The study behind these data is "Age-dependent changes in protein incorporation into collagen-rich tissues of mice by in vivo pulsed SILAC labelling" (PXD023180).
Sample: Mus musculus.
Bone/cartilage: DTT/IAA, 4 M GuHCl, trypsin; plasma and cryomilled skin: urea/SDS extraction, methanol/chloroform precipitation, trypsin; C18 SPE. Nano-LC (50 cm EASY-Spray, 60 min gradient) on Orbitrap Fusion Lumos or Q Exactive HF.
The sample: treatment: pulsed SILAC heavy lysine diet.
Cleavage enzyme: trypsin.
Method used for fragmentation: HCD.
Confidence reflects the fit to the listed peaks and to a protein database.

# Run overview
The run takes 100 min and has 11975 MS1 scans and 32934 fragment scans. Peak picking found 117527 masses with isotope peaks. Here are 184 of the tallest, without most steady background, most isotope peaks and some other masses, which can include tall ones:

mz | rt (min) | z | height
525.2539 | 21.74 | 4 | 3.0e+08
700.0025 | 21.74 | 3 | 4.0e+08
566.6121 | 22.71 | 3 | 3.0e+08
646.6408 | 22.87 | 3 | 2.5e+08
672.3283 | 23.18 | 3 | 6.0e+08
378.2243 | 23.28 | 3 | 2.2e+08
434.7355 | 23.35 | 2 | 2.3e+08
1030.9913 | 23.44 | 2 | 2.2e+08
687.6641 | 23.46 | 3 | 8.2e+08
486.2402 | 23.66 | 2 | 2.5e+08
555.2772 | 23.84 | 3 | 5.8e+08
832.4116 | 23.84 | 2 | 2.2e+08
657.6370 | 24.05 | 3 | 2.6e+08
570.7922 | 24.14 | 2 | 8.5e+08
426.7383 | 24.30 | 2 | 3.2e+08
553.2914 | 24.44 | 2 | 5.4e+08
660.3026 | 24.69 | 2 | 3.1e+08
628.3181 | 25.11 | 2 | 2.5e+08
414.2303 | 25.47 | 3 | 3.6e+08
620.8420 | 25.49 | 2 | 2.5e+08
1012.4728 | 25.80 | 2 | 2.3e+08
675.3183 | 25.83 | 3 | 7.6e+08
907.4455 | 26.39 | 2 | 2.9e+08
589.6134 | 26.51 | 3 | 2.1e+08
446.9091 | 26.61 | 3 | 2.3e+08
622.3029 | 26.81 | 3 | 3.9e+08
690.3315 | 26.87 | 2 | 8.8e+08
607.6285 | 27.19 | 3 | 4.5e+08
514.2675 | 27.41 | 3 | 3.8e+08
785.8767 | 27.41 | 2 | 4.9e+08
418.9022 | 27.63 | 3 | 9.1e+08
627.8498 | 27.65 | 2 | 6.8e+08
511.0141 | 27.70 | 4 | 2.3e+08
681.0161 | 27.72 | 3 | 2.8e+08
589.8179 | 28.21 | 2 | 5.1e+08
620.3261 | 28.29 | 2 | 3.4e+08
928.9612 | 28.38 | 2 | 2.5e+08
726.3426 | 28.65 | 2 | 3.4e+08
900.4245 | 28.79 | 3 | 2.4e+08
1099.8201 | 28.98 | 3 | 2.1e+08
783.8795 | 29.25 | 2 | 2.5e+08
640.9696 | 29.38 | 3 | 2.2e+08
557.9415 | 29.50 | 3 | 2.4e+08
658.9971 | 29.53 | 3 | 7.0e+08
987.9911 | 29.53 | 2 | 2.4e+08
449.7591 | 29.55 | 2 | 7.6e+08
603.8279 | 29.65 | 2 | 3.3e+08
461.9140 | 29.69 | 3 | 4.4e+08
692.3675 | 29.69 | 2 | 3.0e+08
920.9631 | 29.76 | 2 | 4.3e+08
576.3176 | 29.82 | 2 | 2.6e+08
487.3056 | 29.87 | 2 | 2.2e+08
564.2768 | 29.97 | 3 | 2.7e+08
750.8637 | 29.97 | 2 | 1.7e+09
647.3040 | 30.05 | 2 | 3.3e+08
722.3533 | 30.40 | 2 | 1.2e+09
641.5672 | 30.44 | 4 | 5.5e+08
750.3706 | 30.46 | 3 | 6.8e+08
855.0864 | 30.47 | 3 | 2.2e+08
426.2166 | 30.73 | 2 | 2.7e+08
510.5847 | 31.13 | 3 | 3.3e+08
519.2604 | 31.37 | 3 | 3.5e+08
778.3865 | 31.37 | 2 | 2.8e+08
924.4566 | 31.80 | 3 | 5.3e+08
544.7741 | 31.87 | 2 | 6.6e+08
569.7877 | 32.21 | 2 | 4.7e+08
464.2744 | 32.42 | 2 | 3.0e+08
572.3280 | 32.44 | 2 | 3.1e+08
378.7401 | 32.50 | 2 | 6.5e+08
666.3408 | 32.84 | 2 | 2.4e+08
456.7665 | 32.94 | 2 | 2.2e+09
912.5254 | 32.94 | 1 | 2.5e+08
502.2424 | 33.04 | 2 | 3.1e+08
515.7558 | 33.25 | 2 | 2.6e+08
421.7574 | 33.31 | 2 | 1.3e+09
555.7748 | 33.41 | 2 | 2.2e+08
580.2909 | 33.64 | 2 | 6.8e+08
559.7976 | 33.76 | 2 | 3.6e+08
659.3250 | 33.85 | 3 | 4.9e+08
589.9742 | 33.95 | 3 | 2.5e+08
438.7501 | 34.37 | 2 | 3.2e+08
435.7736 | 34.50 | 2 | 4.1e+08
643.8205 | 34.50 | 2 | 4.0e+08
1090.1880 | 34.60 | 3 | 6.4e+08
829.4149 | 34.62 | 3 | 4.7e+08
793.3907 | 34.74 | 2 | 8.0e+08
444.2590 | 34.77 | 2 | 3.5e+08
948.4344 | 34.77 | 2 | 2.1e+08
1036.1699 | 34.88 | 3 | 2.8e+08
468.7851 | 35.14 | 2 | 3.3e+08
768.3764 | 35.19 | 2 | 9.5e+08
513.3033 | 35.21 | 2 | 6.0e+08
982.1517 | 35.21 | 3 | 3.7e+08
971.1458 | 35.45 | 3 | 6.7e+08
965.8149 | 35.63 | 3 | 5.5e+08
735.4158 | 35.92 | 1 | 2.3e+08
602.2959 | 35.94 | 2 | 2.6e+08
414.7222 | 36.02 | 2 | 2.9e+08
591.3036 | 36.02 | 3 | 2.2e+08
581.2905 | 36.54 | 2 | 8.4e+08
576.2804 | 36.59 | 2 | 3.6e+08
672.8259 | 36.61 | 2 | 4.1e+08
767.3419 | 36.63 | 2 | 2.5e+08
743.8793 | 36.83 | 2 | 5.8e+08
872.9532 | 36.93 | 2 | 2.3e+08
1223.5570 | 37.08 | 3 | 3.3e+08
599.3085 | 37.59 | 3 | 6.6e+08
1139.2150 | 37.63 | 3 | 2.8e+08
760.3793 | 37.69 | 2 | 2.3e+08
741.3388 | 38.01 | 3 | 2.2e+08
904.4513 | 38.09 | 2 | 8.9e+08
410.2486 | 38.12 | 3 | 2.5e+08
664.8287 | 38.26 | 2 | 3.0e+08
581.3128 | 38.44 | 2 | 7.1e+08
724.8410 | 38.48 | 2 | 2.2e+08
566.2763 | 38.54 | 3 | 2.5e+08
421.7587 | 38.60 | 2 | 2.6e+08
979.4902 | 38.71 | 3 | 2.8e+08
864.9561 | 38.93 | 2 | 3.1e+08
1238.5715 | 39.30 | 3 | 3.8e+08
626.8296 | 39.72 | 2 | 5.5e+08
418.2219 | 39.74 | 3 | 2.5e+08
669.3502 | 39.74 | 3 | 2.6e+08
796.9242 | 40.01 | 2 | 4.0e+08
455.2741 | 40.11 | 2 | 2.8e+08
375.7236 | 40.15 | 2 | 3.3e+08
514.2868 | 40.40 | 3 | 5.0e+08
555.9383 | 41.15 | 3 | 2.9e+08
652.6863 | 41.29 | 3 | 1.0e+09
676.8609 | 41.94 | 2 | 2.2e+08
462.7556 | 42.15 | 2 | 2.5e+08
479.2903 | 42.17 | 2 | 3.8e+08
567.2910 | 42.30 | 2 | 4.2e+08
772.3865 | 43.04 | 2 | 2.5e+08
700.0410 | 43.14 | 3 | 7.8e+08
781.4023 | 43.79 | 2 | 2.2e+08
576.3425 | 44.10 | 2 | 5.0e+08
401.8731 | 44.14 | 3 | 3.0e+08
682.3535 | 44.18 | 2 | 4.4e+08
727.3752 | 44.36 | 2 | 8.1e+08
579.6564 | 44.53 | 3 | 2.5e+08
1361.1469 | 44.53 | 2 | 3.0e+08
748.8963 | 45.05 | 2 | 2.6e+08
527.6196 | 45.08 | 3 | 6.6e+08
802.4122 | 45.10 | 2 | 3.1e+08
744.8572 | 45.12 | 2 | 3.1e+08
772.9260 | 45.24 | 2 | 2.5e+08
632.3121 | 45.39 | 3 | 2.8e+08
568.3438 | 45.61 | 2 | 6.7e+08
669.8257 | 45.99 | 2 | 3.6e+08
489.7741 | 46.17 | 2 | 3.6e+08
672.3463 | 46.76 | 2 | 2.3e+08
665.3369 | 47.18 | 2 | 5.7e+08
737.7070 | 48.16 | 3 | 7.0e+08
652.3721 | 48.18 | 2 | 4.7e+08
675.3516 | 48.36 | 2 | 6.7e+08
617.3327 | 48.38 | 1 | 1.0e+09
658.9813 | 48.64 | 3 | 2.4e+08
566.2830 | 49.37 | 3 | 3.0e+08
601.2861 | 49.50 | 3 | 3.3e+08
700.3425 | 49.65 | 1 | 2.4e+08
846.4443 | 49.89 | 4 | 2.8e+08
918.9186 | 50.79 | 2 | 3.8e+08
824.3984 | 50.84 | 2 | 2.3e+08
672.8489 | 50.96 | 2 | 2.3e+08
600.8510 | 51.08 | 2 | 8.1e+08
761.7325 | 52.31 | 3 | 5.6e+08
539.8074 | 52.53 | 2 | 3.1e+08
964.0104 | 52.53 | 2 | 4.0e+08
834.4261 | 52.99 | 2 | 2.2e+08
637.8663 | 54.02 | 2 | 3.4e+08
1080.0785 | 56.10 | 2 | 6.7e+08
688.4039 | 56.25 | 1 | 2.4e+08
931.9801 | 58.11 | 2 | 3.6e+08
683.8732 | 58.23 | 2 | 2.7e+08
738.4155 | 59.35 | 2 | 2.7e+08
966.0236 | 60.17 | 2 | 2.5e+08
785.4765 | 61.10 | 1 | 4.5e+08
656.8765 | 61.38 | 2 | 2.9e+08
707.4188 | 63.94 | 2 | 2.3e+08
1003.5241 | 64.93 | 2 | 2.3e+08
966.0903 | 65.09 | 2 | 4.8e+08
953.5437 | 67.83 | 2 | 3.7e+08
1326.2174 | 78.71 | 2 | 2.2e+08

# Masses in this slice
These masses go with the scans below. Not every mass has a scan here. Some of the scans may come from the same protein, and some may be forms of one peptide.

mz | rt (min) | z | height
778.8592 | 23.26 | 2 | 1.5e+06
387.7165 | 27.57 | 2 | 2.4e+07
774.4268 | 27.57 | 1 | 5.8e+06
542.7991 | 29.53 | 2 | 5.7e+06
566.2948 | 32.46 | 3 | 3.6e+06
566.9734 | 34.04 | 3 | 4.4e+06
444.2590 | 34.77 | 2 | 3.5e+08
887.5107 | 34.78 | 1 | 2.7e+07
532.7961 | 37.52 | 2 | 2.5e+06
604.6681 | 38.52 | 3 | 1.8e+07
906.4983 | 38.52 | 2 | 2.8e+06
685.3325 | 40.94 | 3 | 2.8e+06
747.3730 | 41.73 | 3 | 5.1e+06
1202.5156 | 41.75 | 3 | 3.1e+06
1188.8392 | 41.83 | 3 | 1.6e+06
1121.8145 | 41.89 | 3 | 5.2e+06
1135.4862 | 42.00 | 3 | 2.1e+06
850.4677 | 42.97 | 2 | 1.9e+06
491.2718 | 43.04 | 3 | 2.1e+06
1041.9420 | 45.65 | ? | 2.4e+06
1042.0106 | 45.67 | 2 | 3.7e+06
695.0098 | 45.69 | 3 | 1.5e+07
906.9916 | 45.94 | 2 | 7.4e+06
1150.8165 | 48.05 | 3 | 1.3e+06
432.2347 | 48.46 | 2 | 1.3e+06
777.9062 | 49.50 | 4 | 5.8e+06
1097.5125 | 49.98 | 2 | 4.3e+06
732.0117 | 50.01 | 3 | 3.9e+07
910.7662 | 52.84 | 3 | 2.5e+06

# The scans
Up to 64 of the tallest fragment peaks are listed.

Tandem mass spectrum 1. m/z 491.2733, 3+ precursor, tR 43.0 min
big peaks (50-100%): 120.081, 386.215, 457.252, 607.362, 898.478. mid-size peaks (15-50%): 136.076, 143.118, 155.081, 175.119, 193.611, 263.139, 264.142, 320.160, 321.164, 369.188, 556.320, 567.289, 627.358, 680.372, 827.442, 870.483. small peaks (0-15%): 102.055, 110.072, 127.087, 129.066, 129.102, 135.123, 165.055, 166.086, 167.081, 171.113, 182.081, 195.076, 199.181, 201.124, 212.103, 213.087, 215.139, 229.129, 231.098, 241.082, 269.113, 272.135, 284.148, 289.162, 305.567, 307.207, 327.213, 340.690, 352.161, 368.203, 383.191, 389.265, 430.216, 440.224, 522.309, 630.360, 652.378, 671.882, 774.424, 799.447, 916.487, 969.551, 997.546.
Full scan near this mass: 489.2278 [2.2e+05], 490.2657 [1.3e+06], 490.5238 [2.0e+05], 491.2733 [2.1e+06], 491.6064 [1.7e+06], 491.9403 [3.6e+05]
Peptide matches:
* EEGIRLFAVAPNR (prob. 0.99)
Protein: Collagen alpha-2(VI) chain (Col6a2, Q02788)
Peak assignments:
102.055 → a1
120.081 → immonium F
143.118 → internal GI-CO
171.113 → internal GI
175.119 → y1
193.611 → y3^2
212.103 → internal PN
229.129 → y4^2
231.098 → a2
241.082 → b2-H2O
272.135 → y2-NH3
284.148 → b5-H2O^2
289.162 → y2
327.213 → internal GIR
340.690 → b6-H2O^2
368.203 → y3-H2O
369.188 → y3-NH3
386.215 → y3
440.224 → y4-NH3
457.252 → y4
522.309 → y9^2
556.320 → y5
567.289 → b5-H2O
607.362 → y11^2
627.358 → y6
671.882 → y12^2
680.372 → b6-H2O
774.424 → y7
827.442 → b7-H2O
870.483 → y8-NH3
898.478 → b8-H2O
916.487 → b8
997.546 → b9-H2O

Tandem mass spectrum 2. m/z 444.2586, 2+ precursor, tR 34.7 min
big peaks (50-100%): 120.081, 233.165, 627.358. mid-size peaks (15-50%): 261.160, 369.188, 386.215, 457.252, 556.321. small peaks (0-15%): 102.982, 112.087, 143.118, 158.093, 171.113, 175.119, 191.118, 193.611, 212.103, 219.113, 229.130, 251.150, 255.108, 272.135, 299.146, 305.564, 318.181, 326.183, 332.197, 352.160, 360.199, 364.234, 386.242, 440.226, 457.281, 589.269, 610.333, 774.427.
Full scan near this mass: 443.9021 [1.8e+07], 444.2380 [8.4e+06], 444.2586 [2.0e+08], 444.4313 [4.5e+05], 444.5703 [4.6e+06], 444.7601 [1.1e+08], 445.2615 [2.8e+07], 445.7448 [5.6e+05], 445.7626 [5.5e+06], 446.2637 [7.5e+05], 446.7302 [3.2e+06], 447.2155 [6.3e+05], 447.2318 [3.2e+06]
Against scan 1, the neutral mass is about 584.30 Da lighter. The peaks in common include scan 1's y1, y3, y4, y4^2, y5, y6 and y7. Moved by the same mass: that scan's b8 to 332.197 (b3 here).
Peptide matches:
* LFAVAPNR (prob. 0.99)
Protein: Collagen alpha-2(VI) chain (Col6a2, Q02788)
Peak assignments:
112.087 → immonium R-NH3
120.081 → immonium F
143.118 → internal AV-CO
158.093 → y1-NH3
171.113 → internal AV
175.119 → y1
191.118 → internal FA-CO
212.103 → internal PN
219.113 → internal FA
229.130 → y4^2
233.165 → a2
261.160 → b2
272.135 → y2-NH3
318.181 → internal FAV
332.197 → b3
369.188 → y3-NH3
386.215 → y3
440.226 → y4-NH3
457.252 → y4
556.321 → y5
610.333 → y6-NH3
627.358 → y6
774.427 → y7

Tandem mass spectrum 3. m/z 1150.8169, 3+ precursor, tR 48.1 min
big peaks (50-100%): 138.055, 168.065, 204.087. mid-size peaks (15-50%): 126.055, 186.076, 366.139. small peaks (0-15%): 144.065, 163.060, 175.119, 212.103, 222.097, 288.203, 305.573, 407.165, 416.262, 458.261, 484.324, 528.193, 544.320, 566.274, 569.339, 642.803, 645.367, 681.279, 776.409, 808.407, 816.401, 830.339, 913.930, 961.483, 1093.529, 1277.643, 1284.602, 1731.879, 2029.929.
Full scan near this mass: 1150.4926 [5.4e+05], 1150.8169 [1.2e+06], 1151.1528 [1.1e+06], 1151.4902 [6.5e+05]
Peptide matches:
* GTFTDC[Carbamidomethyl]ALAN[Glycan:HexNAc4Hex5]MTQQIR with an M+1 precursor (prob. 0.90)
Protein: Collagen alpha-2(VI) chain (Col6a2, Q02788)
Peak assignments:
138.055 → HexNAc fragment oxonium
144.065 → HexNAc fragment oxonium
168.065 → HexNAc-2H2O oxonium
175.119 → y1
186.076 → HexNAc-H2O oxonium
204.087 → HexNAc oxonium
288.203 → y2
366.139 → HexHexNAc oxonium
416.262 → y3
528.193 → Hex2HexNAc oxonium
544.320 → y4
645.367 → y5
776.409 → y6
913.930 → Y0^2
961.483 → y8
2029.929 → Y1

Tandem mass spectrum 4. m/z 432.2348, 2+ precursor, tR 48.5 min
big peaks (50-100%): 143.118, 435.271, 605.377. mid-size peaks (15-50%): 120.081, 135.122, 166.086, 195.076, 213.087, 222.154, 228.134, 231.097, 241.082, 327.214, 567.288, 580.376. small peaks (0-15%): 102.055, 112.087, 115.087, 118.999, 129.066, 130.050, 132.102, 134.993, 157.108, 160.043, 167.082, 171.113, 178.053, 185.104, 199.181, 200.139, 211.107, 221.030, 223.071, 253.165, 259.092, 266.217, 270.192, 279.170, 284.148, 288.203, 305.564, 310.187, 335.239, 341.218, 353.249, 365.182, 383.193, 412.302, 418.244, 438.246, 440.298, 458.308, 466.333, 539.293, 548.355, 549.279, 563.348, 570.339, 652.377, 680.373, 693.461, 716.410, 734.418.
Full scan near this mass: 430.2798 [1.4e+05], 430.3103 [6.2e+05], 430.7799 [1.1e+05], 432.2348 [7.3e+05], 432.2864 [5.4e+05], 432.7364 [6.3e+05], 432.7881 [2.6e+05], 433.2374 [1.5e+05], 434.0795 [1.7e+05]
Peptide matches:
* EEGIRLF (prob. 0.99)
Protein: Collagen alpha-2(VI) chain (Col6a2, Q02788) (or a close relative)
Peak assignments:
102.055 → a1
112.087 → immonium R-NH3
120.081 → immonium F
143.118 → internal GI-CO
166.086 → y1
171.113 → internal GI
231.097 → a2
241.082 → b2-H2O
259.092 → b2
270.192 → internal IR
279.170 → y2
284.148 → b5-H2O^2
327.214 → internal GIR
418.244 → y3-NH3
435.271 → y3
440.298 → internal GIRL
548.355 → y4
567.288 → b5-H2O
605.377 → y5
680.373 → b6-H2O
716.410 → y6-H2O
734.418 → y6

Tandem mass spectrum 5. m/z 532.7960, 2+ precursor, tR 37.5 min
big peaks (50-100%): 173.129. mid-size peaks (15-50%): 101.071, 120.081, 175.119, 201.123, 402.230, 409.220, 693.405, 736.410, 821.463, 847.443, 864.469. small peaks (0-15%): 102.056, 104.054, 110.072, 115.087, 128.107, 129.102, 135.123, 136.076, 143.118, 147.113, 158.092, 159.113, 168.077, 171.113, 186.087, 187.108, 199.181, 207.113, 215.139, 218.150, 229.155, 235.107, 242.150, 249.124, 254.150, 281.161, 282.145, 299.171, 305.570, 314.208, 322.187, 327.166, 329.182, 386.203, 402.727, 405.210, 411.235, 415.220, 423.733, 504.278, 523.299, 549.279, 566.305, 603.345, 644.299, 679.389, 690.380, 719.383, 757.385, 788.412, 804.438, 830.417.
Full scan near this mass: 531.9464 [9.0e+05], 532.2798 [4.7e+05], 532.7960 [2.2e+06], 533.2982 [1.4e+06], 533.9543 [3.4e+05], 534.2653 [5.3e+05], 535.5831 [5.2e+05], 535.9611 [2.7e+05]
Peptide matches:
* SLQGIR[Deamidated]SFR (prob. 0.90)
Protein: Collagen alpha-2(VI) chain (Col6a2, Q02788)
Peak assignments:
101.071 → immonium Q
120.081 → immonium F
143.118 → internal GI-CO
158.092 → y1-NH3
171.113 → internal GI
173.129 → a2
175.119 → y1
186.087 → internal QG
201.123 → b2
207.113 → internal SF-CO
235.107 → internal SF
242.150 → internal LQ
299.171 → internal LQG
322.187 → y2
329.182 → b3
386.203 → b4
409.220 → y3
423.733 → y7-H2O^2
549.279 → y4-NH3
566.305 → y4
679.389 → y5
719.383 → y6-NH3
736.410 → y6
847.443 → y7-NH3
864.469 → y7

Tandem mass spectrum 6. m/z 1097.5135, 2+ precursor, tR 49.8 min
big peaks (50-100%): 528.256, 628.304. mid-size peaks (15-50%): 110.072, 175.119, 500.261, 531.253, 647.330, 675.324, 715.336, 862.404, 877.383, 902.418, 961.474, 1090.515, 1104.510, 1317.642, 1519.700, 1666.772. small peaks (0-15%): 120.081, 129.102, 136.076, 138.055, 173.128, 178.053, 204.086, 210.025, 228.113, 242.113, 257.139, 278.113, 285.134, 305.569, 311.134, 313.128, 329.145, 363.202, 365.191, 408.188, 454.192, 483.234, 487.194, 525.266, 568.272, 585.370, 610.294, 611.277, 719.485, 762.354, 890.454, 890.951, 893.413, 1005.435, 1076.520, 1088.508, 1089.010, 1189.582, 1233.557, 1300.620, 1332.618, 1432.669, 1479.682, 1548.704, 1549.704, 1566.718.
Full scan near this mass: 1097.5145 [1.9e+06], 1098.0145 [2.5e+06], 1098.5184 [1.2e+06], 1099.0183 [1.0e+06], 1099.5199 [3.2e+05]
Peptide matches:
* YGGLHFSDQVEVFSPPGSDR (prob. 0.99)
Protein: Collagen alpha-2(VI) chain (Col6a2, Q02788)
Peak assignments:
110.072 → immonium H
120.081 → immonium F
136.076 → immonium Y
175.119 → y1
242.113 → internal PGS
257.139 → internal HF-CO
278.113 → b3
285.134 → internal HF
365.191 → internal GGLH
454.192 → internal PPGSD
487.194 → internal HFSD
500.261 → a5
528.256 → b5
531.253 → y5
610.294 → y6-H2O
611.277 → y6-NH3
628.304 → y6
647.330 → a6
675.324 → b6
715.336 → y7
762.354 → b7
862.404 → y8
877.383 → b8
893.413 → y16-H2O^2
902.418 → y16^2
961.474 → y9
1005.435 → b9
1076.520 → a10
1088.508 → prec-H2O^2
1089.010 → prec-H2O^2+i
1090.515 → y10
1104.510 → b10
1189.582 → y11
1233.557 → b11
1300.620 → y12-NH3
1317.642 → y12
1332.618 → b12
1432.669 → y13
1479.682 → b13
1519.700 → y14
1548.704 → b14-H2O
1549.704 → b14-NH3
1566.718 → b14
1666.772 → y15

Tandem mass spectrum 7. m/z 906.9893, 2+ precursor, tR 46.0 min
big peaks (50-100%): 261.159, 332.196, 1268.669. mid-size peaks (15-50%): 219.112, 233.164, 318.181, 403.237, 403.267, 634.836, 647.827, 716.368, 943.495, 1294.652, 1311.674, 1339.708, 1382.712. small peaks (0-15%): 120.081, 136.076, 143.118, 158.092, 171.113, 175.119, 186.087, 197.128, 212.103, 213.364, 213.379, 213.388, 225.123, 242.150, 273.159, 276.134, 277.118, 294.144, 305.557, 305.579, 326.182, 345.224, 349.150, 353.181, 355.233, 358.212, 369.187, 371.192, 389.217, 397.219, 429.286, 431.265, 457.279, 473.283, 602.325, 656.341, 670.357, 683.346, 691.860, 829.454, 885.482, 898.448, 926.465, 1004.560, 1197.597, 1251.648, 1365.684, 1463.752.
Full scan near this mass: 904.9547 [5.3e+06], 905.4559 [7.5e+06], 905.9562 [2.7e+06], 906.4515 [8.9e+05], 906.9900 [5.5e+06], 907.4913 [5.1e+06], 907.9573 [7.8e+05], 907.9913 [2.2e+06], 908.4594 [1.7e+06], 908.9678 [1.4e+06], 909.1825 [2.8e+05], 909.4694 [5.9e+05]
Compared with scan 2, this peptide measures about 925.46 Da heavier. Recurring here: scan 2's b2, b3 and y1. Shifted by that mass, divided by the ion's charge: that scan's y3 to 1311.674 (y11 here), y4 to 1382.712 (y12 here), y4^2 to 691.860 (y12^2 here).
Peptide matches:
* LFAVAPNR[Deamidated]NLNEQGLR (prob. 0.99)
Protein: Collagen alpha-2(VI) chain (Col6a2, Q02788)
Peak assignments:
120.081 → immonium F
143.118 → internal AV-CO
158.092 → y1-NH3
171.113 → internal AV
175.119 → y1
186.087 → internal QG
212.103 → internal PN
219.112 → internal FA
233.164 → a2
242.150 → internal AVA
261.159 → b2
318.181 → internal FAV
332.196 → b3
345.224 → y3
369.187 → internal PNR[Deamidated]
389.217 → internal FAVA
403.267 → a4
431.265 → b4
473.283 → y4
602.325 → y5
647.827 → y11-NH3^2
656.341 → y11^2
683.346 → y12-NH3^2
691.860 → y12^2
716.368 → y6
829.454 → y7
926.465 → y8-NH3
943.495 → y8
1197.597 → y10-NH3
1294.652 → y11-NH3
1311.674 → y11
1365.684 → y12-NH3
1382.712 → y12

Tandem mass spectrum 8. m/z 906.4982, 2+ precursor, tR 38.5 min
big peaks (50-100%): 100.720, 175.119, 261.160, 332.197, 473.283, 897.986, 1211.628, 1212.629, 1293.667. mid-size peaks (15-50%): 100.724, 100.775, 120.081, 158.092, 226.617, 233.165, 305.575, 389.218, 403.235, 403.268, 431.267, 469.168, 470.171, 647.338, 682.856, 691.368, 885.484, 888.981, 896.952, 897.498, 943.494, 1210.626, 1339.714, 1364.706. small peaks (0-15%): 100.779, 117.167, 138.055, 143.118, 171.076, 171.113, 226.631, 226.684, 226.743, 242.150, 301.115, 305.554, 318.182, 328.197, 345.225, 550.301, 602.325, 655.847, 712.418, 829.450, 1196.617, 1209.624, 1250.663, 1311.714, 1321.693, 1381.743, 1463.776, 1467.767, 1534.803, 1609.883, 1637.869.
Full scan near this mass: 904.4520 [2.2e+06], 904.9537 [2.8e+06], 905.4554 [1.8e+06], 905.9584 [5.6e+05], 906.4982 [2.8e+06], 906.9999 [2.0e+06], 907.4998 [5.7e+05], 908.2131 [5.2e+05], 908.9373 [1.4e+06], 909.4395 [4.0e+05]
Relative to scan 7, the neutral mass is about 0.98 Da lighter. Shared peaks include scan 7's b3, b4, y1, y3, y4, y5, y7 and y8. Moved by the same mass, divided by the ion's charge: that scan's y11^2 to 655.847, y12^2 to 691.368.
Peptide matches:
* LFAVAPNRNLNEQGLR (prob. 0.99)
Protein: Collagen alpha-2(VI) chain (Col6a2, Q02788)
Peak assignments:
120.081 → immonium F
143.118 → internal AV-CO
158.092 → y1-NH3
171.113 → internal AV
175.119 → y1
233.165 → a2
242.150 → internal AVA
261.160 → b2
318.182 → internal FAV
328.197 → y3-NH3
332.197 → b3
345.225 → y3
389.218 → internal FAVA
403.268 → a4
431.267 → b4
473.283 → y4
550.301 → y9^2
602.325 → y5
647.338 → y11-NH3^2
655.847 → y11^2
682.856 → y12-NH3^2
691.368 → y12^2
829.450 → y7
897.498 → prec-H2O^2
897.986 → prec-NH3^2
943.494 → y8
1196.617 → y10-NH3
1293.667 → y11-NH3
1311.714 → a12
1321.693 → b12-H2O
1339.714 → b12
1364.706 → y12-NH3
1463.776 → y13-NH3
1467.767 → b13
1534.803 → y14-NH3
1609.883 → a15
1637.869 → b15

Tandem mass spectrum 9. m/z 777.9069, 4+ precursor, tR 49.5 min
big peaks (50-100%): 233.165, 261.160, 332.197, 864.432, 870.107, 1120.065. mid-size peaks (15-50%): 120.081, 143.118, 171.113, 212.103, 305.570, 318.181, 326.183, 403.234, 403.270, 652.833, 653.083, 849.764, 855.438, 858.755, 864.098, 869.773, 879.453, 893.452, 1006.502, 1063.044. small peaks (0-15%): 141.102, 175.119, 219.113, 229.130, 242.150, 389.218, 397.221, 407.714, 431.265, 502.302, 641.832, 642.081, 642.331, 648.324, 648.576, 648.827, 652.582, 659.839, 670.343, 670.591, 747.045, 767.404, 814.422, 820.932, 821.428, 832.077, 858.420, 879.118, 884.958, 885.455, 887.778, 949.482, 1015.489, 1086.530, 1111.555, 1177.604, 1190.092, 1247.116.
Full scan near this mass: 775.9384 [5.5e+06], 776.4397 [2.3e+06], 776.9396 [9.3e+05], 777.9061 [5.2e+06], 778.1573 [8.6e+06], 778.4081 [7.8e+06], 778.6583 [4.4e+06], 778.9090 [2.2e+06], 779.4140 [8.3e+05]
Against scan 7, the neutral mass is about 1295.63 Da heavier. The peaks in common include that scan's b2, b3, b4 and y1.
Peptide matches:
* LFAVAPNR[Deamidated]NLNEQGLRDIANSPHELYR (prob. 0.75)
* LFAVAPNRNLNEQGLRDIANSPHELYR with an M+1 precursor (prob. 0.10)
The 1 Da shift has two readings: isotope or deamidation.
Protein: Collagen alpha-2(VI) chain (Col6a2, Q02788)
Peak assignments, assuming the first:
120.081 → immonium F
143.118 → internal AV-CO
171.113 → internal AV
175.119 → y1
212.103 → internal PN
219.113 → internal FA
233.165 → a2
242.150 → internal AVA
261.160 → b2
318.181 → internal FAV
332.197 → b3
389.218 → internal FAVA
403.270 → a4
407.714 → y6^2
431.265 → b4
502.302 → b5
648.827 → y11-H2O^2
747.045 → y19^3
814.422 → y6
820.932 → y14^2
821.428 → y14^2+i
869.773 → y22^3
870.107 → y22^3+i
884.958 → y15^2
885.455 → y15^2+i
893.452 → y23^3
949.482 → y16^2
1006.502 → y17^2
1015.489 → y8
1063.044 → y18^2
1086.530 → y9
1111.555 → y19-NH3^2
1120.065 → y19^2
1190.092 → y20-NH3^2
1247.116 → y21-NH3^2

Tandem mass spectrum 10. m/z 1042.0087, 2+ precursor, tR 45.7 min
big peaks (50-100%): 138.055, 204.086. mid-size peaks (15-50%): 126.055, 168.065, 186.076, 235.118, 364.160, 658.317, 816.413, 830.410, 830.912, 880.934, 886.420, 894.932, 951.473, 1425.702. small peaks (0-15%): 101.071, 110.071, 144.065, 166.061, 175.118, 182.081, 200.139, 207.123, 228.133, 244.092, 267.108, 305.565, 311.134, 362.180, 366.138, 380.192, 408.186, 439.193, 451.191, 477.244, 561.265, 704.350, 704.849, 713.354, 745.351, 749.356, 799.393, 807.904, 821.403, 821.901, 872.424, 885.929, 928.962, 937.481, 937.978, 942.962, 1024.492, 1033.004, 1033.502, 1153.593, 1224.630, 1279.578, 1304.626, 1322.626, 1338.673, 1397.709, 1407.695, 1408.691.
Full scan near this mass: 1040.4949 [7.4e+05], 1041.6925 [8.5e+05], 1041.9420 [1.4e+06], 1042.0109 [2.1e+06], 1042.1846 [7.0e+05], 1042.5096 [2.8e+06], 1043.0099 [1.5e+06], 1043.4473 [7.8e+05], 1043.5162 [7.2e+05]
Peptide matches:
* NLNEQGLRDIANSPHELY (prob. 0.90)
Protein: Collagen alpha-2(VI) chain (Col6a2, Q02788)
Peak assignments:
101.071 → immonium Q
110.071 → immonium H
182.081 → y1
200.139 → a2
228.133 → b2
362.180 → internal HEL-H2O
364.160 → internal PHE
380.192 → internal HEL
451.191 → internal SPHE
477.244 → internal PHEL
561.265 → y4
658.317 → y5
704.350 → b13-H2O^2
704.849 → b13-NH3^2
713.354 → b13^2
745.351 → y6
821.403 → b15-H2O^2
821.901 → b15-NH3^2
830.410 → b15^2
830.912 → b15^2+i
885.929 → b16-H2O^2
886.420 → b16-NH3^2
894.932 → b16^2
942.962 → b17-NH3^2
951.473 → b17^2
1033.004 → prec-H2O^2
1033.502 → prec-NH3^2
1153.593 → b10
1224.630 → b11
1338.673 → b12
1397.709 → a13
1407.695 → b13-H2O
1408.691 → b13-H2O+i
1425.702 → b13

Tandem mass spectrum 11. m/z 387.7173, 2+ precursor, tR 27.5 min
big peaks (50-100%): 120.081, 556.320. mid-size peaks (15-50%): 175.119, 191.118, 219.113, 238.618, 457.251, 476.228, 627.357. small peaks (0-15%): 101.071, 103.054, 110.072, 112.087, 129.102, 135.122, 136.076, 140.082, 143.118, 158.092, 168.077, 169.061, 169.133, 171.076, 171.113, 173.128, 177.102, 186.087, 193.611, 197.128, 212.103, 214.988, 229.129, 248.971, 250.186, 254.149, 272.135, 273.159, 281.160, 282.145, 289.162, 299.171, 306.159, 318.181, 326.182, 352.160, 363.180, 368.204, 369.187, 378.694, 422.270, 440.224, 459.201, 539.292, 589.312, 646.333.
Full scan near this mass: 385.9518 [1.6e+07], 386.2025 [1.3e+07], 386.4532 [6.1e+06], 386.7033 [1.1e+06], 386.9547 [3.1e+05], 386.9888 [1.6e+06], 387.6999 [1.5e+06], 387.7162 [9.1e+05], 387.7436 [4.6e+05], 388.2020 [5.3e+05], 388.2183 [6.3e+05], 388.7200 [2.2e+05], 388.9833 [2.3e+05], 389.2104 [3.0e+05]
Compared with scan 2, this peptide measures about 113.08 Da lighter. The peaks in common include scan 2's y1, y4, y4^2, y5 and y6. Shifted by that mass: that scan's b3 to 219.113 (b2 here).
Peptide matches:
* FAVAPNR (prob. 0.98)
Protein: Collagen alpha-2(VI) chain (Col6a2, Q02788)
Peak assignments:
112.087 → immonium R-NH3
120.081 → immonium F
143.118 → internal AV-CO
158.092 → y1-NH3
171.113 → internal AV
175.119 → y1
191.118 → a2
212.103 → internal PN
219.113 → b2
229.129 → y4^2
272.135 → y2-NH3
289.162 → y2
318.181 → b3
368.204 → y3-H2O
369.187 → y3-NH3
440.224 → y4-NH3
457.251 → y4
539.292 → y5-NH3
556.320 → y5
627.357 → y6

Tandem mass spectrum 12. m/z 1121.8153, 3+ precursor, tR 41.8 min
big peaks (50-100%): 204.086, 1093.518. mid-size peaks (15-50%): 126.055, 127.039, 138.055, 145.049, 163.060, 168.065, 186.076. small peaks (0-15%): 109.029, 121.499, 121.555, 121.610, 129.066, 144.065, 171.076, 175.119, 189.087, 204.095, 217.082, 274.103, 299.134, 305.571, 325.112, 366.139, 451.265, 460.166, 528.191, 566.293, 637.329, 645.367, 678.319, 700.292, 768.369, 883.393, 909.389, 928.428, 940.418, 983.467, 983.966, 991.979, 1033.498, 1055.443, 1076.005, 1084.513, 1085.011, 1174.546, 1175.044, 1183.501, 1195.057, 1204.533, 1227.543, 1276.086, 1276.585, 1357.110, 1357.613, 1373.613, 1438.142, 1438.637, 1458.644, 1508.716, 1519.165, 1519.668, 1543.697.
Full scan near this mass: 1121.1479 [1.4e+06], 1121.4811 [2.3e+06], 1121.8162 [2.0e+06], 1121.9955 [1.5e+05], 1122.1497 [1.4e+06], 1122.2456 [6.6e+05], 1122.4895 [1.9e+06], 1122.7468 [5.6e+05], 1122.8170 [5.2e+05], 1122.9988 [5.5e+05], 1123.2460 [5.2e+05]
Peptide matches:
* RGTFTDC[Carbamidomethyl]ALAN[Glycan:HexNAc2Hex6]MTQQIR with an M+2 precursor (prob. 0.90)
Protein: Collagen alpha-2(VI) chain (Col6a2, Q02788)
Peak assignments:
138.055 → HexNAc fragment oxonium
144.065 → HexNAc fragment oxonium
168.065 → HexNAc-2H2O oxonium
175.119 → y1
186.076 → HexNAc-H2O oxonium
189.087 → internal TD-CO
204.086 → HexNAc oxonium
217.082 → internal TD
366.139 → HexHexNAc oxonium
528.191 → Hex2HexNAc oxonium
645.367 → y5
678.319 → b6
909.389 → b8
991.979 → Y0^2
1093.518 → b10
1195.057 → Y2^2
1276.086 → Y3^2
1276.585 → Y3^2+i
1357.110 → Y4^2
1357.613 → Y4^2+i
1438.142 → Y5^2
1438.637 → Y5^2+i

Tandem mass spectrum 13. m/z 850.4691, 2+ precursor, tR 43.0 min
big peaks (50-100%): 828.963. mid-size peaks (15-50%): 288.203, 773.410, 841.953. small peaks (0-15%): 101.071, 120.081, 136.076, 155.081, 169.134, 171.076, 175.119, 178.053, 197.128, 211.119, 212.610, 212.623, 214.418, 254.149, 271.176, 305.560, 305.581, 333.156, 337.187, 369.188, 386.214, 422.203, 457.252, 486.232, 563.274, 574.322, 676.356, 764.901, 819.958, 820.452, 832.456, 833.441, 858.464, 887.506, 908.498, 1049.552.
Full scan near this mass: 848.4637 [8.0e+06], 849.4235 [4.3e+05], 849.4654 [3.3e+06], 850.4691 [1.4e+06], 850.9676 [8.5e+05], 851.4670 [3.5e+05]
Peptide matches:
* AREEGIRLFAVAPNR with an M+1 precursor (prob. 0.85)
Protein: Collagen alpha-2(VI) chain (Col6a2, Q02788)
Peak assignments:
120.081 → immonium F
175.119 → y1
211.119 → b2-NH3
369.188 → y3-NH3
386.214 → y3
457.252 → y4
486.232 → b4
887.506 → y8
908.498 → b8-NH3

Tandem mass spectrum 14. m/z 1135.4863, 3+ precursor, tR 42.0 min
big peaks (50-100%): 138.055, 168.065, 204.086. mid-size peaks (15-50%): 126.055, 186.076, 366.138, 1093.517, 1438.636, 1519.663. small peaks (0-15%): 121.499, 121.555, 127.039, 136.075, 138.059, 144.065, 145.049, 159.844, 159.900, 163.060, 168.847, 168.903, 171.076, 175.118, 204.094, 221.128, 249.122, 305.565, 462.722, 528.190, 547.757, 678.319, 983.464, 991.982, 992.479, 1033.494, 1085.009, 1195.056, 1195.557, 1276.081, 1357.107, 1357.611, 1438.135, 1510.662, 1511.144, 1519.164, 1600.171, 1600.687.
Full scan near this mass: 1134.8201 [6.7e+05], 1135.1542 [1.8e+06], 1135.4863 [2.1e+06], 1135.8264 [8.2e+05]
Peptide matches: not identified

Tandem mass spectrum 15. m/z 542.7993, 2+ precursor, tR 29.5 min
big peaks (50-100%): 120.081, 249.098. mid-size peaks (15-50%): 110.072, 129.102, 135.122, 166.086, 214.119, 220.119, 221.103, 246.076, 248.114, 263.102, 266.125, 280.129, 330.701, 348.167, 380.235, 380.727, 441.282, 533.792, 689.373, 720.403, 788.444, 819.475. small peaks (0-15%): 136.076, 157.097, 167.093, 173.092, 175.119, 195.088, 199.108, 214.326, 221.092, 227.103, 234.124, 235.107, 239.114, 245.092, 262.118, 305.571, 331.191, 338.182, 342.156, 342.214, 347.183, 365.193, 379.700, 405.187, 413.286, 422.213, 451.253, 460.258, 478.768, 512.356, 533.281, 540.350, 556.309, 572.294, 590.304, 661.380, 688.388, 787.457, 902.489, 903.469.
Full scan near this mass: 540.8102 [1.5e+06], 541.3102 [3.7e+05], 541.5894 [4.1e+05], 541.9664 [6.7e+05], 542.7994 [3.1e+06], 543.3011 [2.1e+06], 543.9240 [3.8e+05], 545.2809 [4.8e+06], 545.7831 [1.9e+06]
Peptide matches:
* QHVGKGVVNF (prob. 0.99)
Protein: Collagen alpha-2(VI) chain (Col6a2, Q02788)
Peak assignments:
110.072 → immonium H
120.081 → immonium F
129.102 → internal VG-CO
157.097 → internal VG
166.086 → y1
214.119 → internal VN
248.114 → b2-H2O
249.098 → b2-NH3
262.118 → y2-H2O
263.102 → y2-NH3
266.125 → b2
280.129 → y2
342.214 → internal VGKG
347.183 → b3-H2O
348.167 → b3-NH3
365.193 → b3
405.187 → b4-NH3
422.213 → b4
451.253 → b9-H2O^2
460.258 → b9^2
478.768 → y9^2
533.281 → b5-NH3
533.792 → prec-H2O^2
590.304 → b6-NH3
688.388 → b7-H2O
689.373 → b7-NH3
720.403 → y7
787.457 → b8-H2O
788.444 → b8-NH3
819.475 → y8
902.489 → b9-NH3

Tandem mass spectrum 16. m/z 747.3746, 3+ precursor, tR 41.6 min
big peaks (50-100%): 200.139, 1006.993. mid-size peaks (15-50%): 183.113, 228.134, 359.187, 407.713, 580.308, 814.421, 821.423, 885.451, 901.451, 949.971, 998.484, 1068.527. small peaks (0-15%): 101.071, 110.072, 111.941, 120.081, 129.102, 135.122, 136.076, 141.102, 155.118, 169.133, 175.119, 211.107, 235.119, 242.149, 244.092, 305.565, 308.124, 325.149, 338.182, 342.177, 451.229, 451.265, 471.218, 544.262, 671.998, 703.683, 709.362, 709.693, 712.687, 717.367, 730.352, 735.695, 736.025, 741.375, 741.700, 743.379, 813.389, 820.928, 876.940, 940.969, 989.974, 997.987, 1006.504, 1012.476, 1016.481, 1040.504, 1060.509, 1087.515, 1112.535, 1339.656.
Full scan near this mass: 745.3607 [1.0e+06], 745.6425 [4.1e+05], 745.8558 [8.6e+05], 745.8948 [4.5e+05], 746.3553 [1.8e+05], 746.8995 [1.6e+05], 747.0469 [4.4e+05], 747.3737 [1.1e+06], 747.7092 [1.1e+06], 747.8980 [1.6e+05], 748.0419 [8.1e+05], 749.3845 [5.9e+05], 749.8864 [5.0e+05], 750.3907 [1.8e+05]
Peptide matches:
* NLNEQGLRDIAN[Deamidated]SPHELYR (prob. 0.99)
Protein: Collagen alpha-2(VI) chain (Col6a2, Q02788)
Peak assignments:
101.071 → immonium Q
110.072 → immonium H
136.076 → immonium Y
175.119 → y1
200.139 → a2
211.107 → b2-NH3
228.134 → b2
235.119 → internal PH
244.092 → internal NE
325.149 → b3-NH3
338.182 → y2
342.177 → b3
359.187 → y5^2
407.713 → y6^2
451.229 → y7^2
451.265 → y3
471.218 → b4
544.262 → y9^2
580.308 → y4
709.362 → y18^3
709.693 → y18^3+i
717.367 → y5
741.375 → prec-H2O^3
741.700 → prec-NH3^3
814.421 → y6
821.423 → y14^2
876.940 → y15-NH3^2
885.451 → y15^2
901.451 → y7
940.969 → y16-H2O^2
949.971 → y16^2
997.987 → y17-H2O^2
1006.993 → y17^2
1016.481 → y8
1040.504 → b9
1087.515 → y9
1339.656 → b12

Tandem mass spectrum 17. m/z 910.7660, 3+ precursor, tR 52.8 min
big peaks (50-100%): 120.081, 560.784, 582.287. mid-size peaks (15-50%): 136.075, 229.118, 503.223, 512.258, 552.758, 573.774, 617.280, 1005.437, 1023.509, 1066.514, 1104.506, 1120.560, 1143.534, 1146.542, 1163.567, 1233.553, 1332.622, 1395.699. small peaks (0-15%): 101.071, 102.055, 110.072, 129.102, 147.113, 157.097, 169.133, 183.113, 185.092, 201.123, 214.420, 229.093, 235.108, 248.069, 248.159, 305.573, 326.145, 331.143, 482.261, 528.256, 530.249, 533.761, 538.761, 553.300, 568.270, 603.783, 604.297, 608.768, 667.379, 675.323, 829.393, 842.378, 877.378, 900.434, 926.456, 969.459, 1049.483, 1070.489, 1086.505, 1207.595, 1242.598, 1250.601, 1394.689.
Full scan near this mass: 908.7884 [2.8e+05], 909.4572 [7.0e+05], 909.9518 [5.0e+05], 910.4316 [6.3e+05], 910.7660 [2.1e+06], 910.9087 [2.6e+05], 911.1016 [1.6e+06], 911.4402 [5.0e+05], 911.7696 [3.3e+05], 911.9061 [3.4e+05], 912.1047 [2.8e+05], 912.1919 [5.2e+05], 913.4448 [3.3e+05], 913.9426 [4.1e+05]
Peptide matches:
* YGGLHFSDQVEVFSPPGSDRASFTK with an M+2 precursor (prob. 0.90)
Protein: Collagen alpha-2(VI) chain (Col6a2, Q02788)
Peak assignments:
101.071 → immonium Q
102.055 → immonium E
110.072 → immonium H
120.081 → immonium F
129.102 → y1-H2O
136.075 → immonium Y
147.113 → y1
248.159 → y2
482.261 → y4
503.223 → b9^2
528.256 → b5
552.758 → b10^2
553.300 → y5
608.768 → b11-NH3^2
617.280 → b11^2
675.323 → b6
877.378 → b8
926.456 → y17^2
1005.437 → b9
1086.505 → b10-H2O
1104.506 → b10
1233.553 → b11
1332.622 → b12

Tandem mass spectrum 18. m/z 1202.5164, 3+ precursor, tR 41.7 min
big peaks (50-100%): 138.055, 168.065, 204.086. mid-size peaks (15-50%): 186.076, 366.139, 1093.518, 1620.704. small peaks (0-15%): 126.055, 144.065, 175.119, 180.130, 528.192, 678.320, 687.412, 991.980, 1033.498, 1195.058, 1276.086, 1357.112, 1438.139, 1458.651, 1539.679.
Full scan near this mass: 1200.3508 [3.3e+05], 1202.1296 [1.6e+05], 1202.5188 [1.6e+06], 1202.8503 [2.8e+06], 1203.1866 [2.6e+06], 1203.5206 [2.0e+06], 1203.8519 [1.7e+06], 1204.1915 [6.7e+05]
Peptide matches: unassigned

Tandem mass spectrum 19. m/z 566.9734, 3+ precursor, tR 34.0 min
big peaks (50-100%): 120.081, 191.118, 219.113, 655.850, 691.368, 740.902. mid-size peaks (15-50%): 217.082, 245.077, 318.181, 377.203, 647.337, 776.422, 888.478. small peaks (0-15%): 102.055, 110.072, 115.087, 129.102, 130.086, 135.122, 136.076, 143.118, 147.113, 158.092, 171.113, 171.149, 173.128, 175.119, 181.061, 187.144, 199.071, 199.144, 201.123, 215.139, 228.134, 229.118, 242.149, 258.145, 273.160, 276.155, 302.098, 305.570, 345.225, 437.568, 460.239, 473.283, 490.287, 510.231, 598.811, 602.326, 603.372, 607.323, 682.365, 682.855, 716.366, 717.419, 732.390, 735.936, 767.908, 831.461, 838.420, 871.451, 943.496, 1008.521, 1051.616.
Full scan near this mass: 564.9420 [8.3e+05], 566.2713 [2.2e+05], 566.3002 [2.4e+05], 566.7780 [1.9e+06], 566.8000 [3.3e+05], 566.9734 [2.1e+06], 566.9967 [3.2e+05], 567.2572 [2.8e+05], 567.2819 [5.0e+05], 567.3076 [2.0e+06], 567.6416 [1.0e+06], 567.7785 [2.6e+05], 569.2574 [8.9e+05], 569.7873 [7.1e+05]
Compared with scan 8, this peptide measures about 113.08 Da lighter. The peaks in common include scan 8's y1, y3, y4, y5, y8, y11^2 and y12^2. Moved by the same mass: scan 8's b3 to 219.113 (b2 here), b4 to 318.181 (b3 here), y7 to 716.366 (y6 here).
Peptide matches:
* FAVAPNRNLNEQGLR (prob. 0.99)
Protein: Collagen alpha-2(VI) chain (Col6a2, Q02788)
Peak assignments:
102.055 → immonium E
120.081 → immonium F
143.118 → internal AV-CO
158.092 → y1-NH3
171.113 → internal AV
175.119 → y1
191.118 → a2
219.113 → b2
228.134 → internal NL
242.149 → internal AVA
318.181 → b3
345.225 → y3
473.283 → y4
598.811 → y10-NH3^2
602.326 → y5
607.323 → y10^2
647.337 → y11-NH3^2
655.850 → y11^2
682.365 → y12-H2O^2
682.855 → y12-NH3^2
691.368 → y12^2
716.366 → y6
732.390 → y13-NH3^2
740.902 → y13^2
767.908 → y14-NH3^2
776.422 → y14^2
943.496 → y8

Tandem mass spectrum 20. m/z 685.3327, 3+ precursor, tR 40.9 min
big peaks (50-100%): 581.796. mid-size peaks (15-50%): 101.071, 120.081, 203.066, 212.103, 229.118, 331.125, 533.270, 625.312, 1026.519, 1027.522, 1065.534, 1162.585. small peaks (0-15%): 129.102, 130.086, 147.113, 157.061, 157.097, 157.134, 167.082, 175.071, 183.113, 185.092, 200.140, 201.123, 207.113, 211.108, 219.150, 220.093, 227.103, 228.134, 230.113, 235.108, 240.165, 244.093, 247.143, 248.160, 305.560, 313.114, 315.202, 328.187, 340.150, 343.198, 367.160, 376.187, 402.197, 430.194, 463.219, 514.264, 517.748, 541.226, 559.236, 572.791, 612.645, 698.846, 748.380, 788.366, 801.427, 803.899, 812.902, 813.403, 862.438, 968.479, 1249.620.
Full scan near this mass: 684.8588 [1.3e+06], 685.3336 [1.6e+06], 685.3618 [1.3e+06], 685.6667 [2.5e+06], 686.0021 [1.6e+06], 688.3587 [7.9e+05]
Peptide matches:
* SDQVEVFSPPGSDRASFTK (prob. 0.99)
Protein: Collagen alpha-2(VI) chain (Col6a2, Q02788)
Peak assignments:
101.071 → immonium Q
120.081 → immonium F
129.102 → y1-H2O
130.086 → y1-NH3
147.113 → y1
157.097 → internal SP-CO
167.082 → internal SP-H2O
175.071 → a2
185.092 → internal SP
200.140 → internal QV-CO
201.123 → internal VE-CO
203.066 → b2
207.113 → internal FS-CO
211.108 → internal VE-H2O
219.150 → internal VF-CO
228.134 → internal QV
229.118 → internal VE
235.108 → internal FS
244.093 → internal DQ
247.143 → internal VF
248.160 → y2
313.114 → b3-H2O
328.187 → internal VEV
331.125 → b3
376.187 → internal EVF
402.197 → a4
430.194 → b4
463.219 → internal EVFS
533.270 → y10^2
541.226 → b5-H2O
559.236 → b5
572.791 → y11-H2O^2
581.796 → y11^2
625.312 → y12^2
698.846 → y13^2
748.380 → y14^2
803.899 → y15-H2O^2
812.902 → y15^2
813.403 → y15^2+i
862.438 → y16^2
968.479 → y9
1065.534 → y10
1162.585 → y11
1249.620 → y12

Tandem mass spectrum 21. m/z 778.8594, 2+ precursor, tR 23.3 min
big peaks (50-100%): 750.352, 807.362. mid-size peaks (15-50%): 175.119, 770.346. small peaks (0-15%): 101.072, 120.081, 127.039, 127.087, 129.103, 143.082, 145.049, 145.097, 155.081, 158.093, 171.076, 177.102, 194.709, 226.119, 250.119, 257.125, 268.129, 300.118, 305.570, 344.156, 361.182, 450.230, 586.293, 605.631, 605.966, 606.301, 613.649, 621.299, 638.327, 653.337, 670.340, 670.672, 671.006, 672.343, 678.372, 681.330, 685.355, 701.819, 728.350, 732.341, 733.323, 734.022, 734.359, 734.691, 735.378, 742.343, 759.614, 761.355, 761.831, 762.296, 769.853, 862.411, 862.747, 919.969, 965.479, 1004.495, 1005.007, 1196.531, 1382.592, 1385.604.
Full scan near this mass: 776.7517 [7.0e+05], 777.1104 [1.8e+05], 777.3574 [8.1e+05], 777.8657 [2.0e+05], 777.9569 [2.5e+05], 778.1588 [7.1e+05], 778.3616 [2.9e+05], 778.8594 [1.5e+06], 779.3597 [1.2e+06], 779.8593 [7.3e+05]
Peptide matches: no confident match

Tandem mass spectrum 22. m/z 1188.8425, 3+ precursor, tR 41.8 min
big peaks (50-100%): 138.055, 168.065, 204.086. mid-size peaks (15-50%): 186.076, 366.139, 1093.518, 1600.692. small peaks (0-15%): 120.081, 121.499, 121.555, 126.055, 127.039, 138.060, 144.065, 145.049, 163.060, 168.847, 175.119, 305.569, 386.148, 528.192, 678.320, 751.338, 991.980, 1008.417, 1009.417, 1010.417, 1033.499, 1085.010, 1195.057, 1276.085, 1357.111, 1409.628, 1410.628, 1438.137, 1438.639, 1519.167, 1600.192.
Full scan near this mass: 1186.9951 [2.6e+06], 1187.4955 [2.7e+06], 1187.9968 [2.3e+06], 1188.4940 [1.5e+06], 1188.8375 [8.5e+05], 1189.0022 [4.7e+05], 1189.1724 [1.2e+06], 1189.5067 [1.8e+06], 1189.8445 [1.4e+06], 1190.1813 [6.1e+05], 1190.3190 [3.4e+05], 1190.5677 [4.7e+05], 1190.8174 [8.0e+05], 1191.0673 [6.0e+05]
Peptide matches: not identified

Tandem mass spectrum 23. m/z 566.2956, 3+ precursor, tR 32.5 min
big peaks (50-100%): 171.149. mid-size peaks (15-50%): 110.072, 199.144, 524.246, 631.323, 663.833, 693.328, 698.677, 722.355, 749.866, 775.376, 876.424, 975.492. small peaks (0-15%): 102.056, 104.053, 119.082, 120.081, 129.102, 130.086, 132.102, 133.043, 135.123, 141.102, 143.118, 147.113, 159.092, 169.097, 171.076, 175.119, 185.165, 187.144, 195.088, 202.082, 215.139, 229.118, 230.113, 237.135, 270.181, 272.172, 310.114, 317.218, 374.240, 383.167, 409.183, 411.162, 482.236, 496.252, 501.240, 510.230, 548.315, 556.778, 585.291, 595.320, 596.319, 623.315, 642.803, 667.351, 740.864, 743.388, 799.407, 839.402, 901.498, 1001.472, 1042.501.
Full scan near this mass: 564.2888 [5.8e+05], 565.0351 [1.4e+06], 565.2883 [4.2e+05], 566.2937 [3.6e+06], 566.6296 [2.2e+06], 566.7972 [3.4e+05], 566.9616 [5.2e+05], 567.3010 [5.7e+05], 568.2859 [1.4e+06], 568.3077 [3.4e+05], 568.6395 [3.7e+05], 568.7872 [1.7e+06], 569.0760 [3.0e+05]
Peptide matches:
* VVITDGHVTGSPC[Carbamidomethyl]GGIK (prob. 0.99)
Protein: Collagen alpha-2(VI) chain (Col6a2, Q02788)
Peak assignments:
110.072 → immonium H
129.102 → y1-H2O
130.086 → y1-NH3
133.043 → immonium C(cam)
147.113 → y1
171.149 → a2
187.144 → internal IT-CO
195.088 → internal GH
199.144 → b2
215.139 → internal IT
237.135 → internal HV
310.114 → internal DGH
317.218 → y3
374.240 → y4
409.183 → internal DGHV
411.162 → internal TDGH
556.778 → y11^2
585.291 → y12^2
631.323 → y6
642.803 → y13^2
693.328 → y14^2
740.864 → y15-H2O^2
749.866 → y15^2
775.376 → y8
799.407 → y16^2
876.424 → y9
975.492 → y10

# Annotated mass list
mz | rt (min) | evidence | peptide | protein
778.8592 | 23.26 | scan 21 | no label | -
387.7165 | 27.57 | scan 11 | FAVAPNR | Col6a2
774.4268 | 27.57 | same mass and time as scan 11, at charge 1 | FAVAPNR | Col6a2
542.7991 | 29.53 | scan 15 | QHVGKGVVNF | Col6a2
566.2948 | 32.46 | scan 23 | VVITDGHVTGSPC[Carbamidomethyl]GGIK | Col6a2
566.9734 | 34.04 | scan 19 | FAVAPNRNLNEQGLR | Col6a2
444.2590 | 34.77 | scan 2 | LFAVAPNR | Col6a2
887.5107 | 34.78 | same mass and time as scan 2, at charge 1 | LFAVAPNR | Col6a2
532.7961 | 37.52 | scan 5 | SLQGIR[Deamidated]SFR | Col6a2
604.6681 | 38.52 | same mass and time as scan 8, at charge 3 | LFAVAPNRNLNEQGLR | Col6a2
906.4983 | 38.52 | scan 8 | LFAVAPNRNLNEQGLR | Col6a2
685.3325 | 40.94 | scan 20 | SDQVEVFSPPGSDRASFTK | Col6a2
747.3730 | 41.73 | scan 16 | NLNEQGLRDIAN[Deamidated]SPHELYR | Col6a2
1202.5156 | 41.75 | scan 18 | no label | -
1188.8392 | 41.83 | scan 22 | no label | -
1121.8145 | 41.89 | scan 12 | RGTFTDC[Carbamidomethyl]ALAN[Glycan:HexNAc2Hex6]MTQQIR with an M+2 precursor | Col6a2
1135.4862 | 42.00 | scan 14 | no label | -
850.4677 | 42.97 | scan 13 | AREEGIRLFAVAPNR with an M+1 precursor | Col6a2
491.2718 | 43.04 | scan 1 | EEGIRLFAVAPNR | Col6a2
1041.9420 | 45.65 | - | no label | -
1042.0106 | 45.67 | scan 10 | NLNEQGLRDIANSPHELY | Col6a2
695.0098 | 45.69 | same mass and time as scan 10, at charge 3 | NLNEQGLRDIANSPHELY | Col6a2
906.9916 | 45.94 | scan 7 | LFAVAPNR[Deamidated]NLNEQGLR | Col6a2
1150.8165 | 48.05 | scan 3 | GTFTDC[Carbamidomethyl]ALAN[Glycan:HexNAc4Hex5]MTQQIR with an M+1 precursor | Col6a2
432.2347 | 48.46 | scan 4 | EEGIRLF | Col6a2 (or a close relative)
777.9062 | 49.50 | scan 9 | LFAVAPNR[Deamidated]NLNEQGLRDIANSPHELYR (uncertain) | Col6a2
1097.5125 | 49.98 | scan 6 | YGGLHFSDQVEVFSPPGSDR | Col6a2
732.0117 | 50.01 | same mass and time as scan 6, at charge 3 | YGGLHFSDQVEVFSPPGSDR | Col6a2
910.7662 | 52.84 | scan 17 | YGGLHFSDQVEVFSPPGSDRASFTK with an M+2 precursor | Col6a2

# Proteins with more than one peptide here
- Scans 1, 2, 3, 4, 5, 6, 7, 8, 9, 10, 11, 12, 13, 15, 16, 17, 19, 20 and 23: 18 peptides of Collagen alpha-2(VI) chain (Col6a2, Q02788). These scans cover residues 111-171, 173-189 and 195-228 of its 1034 residues. 1 of the peptides could also come from a close relative.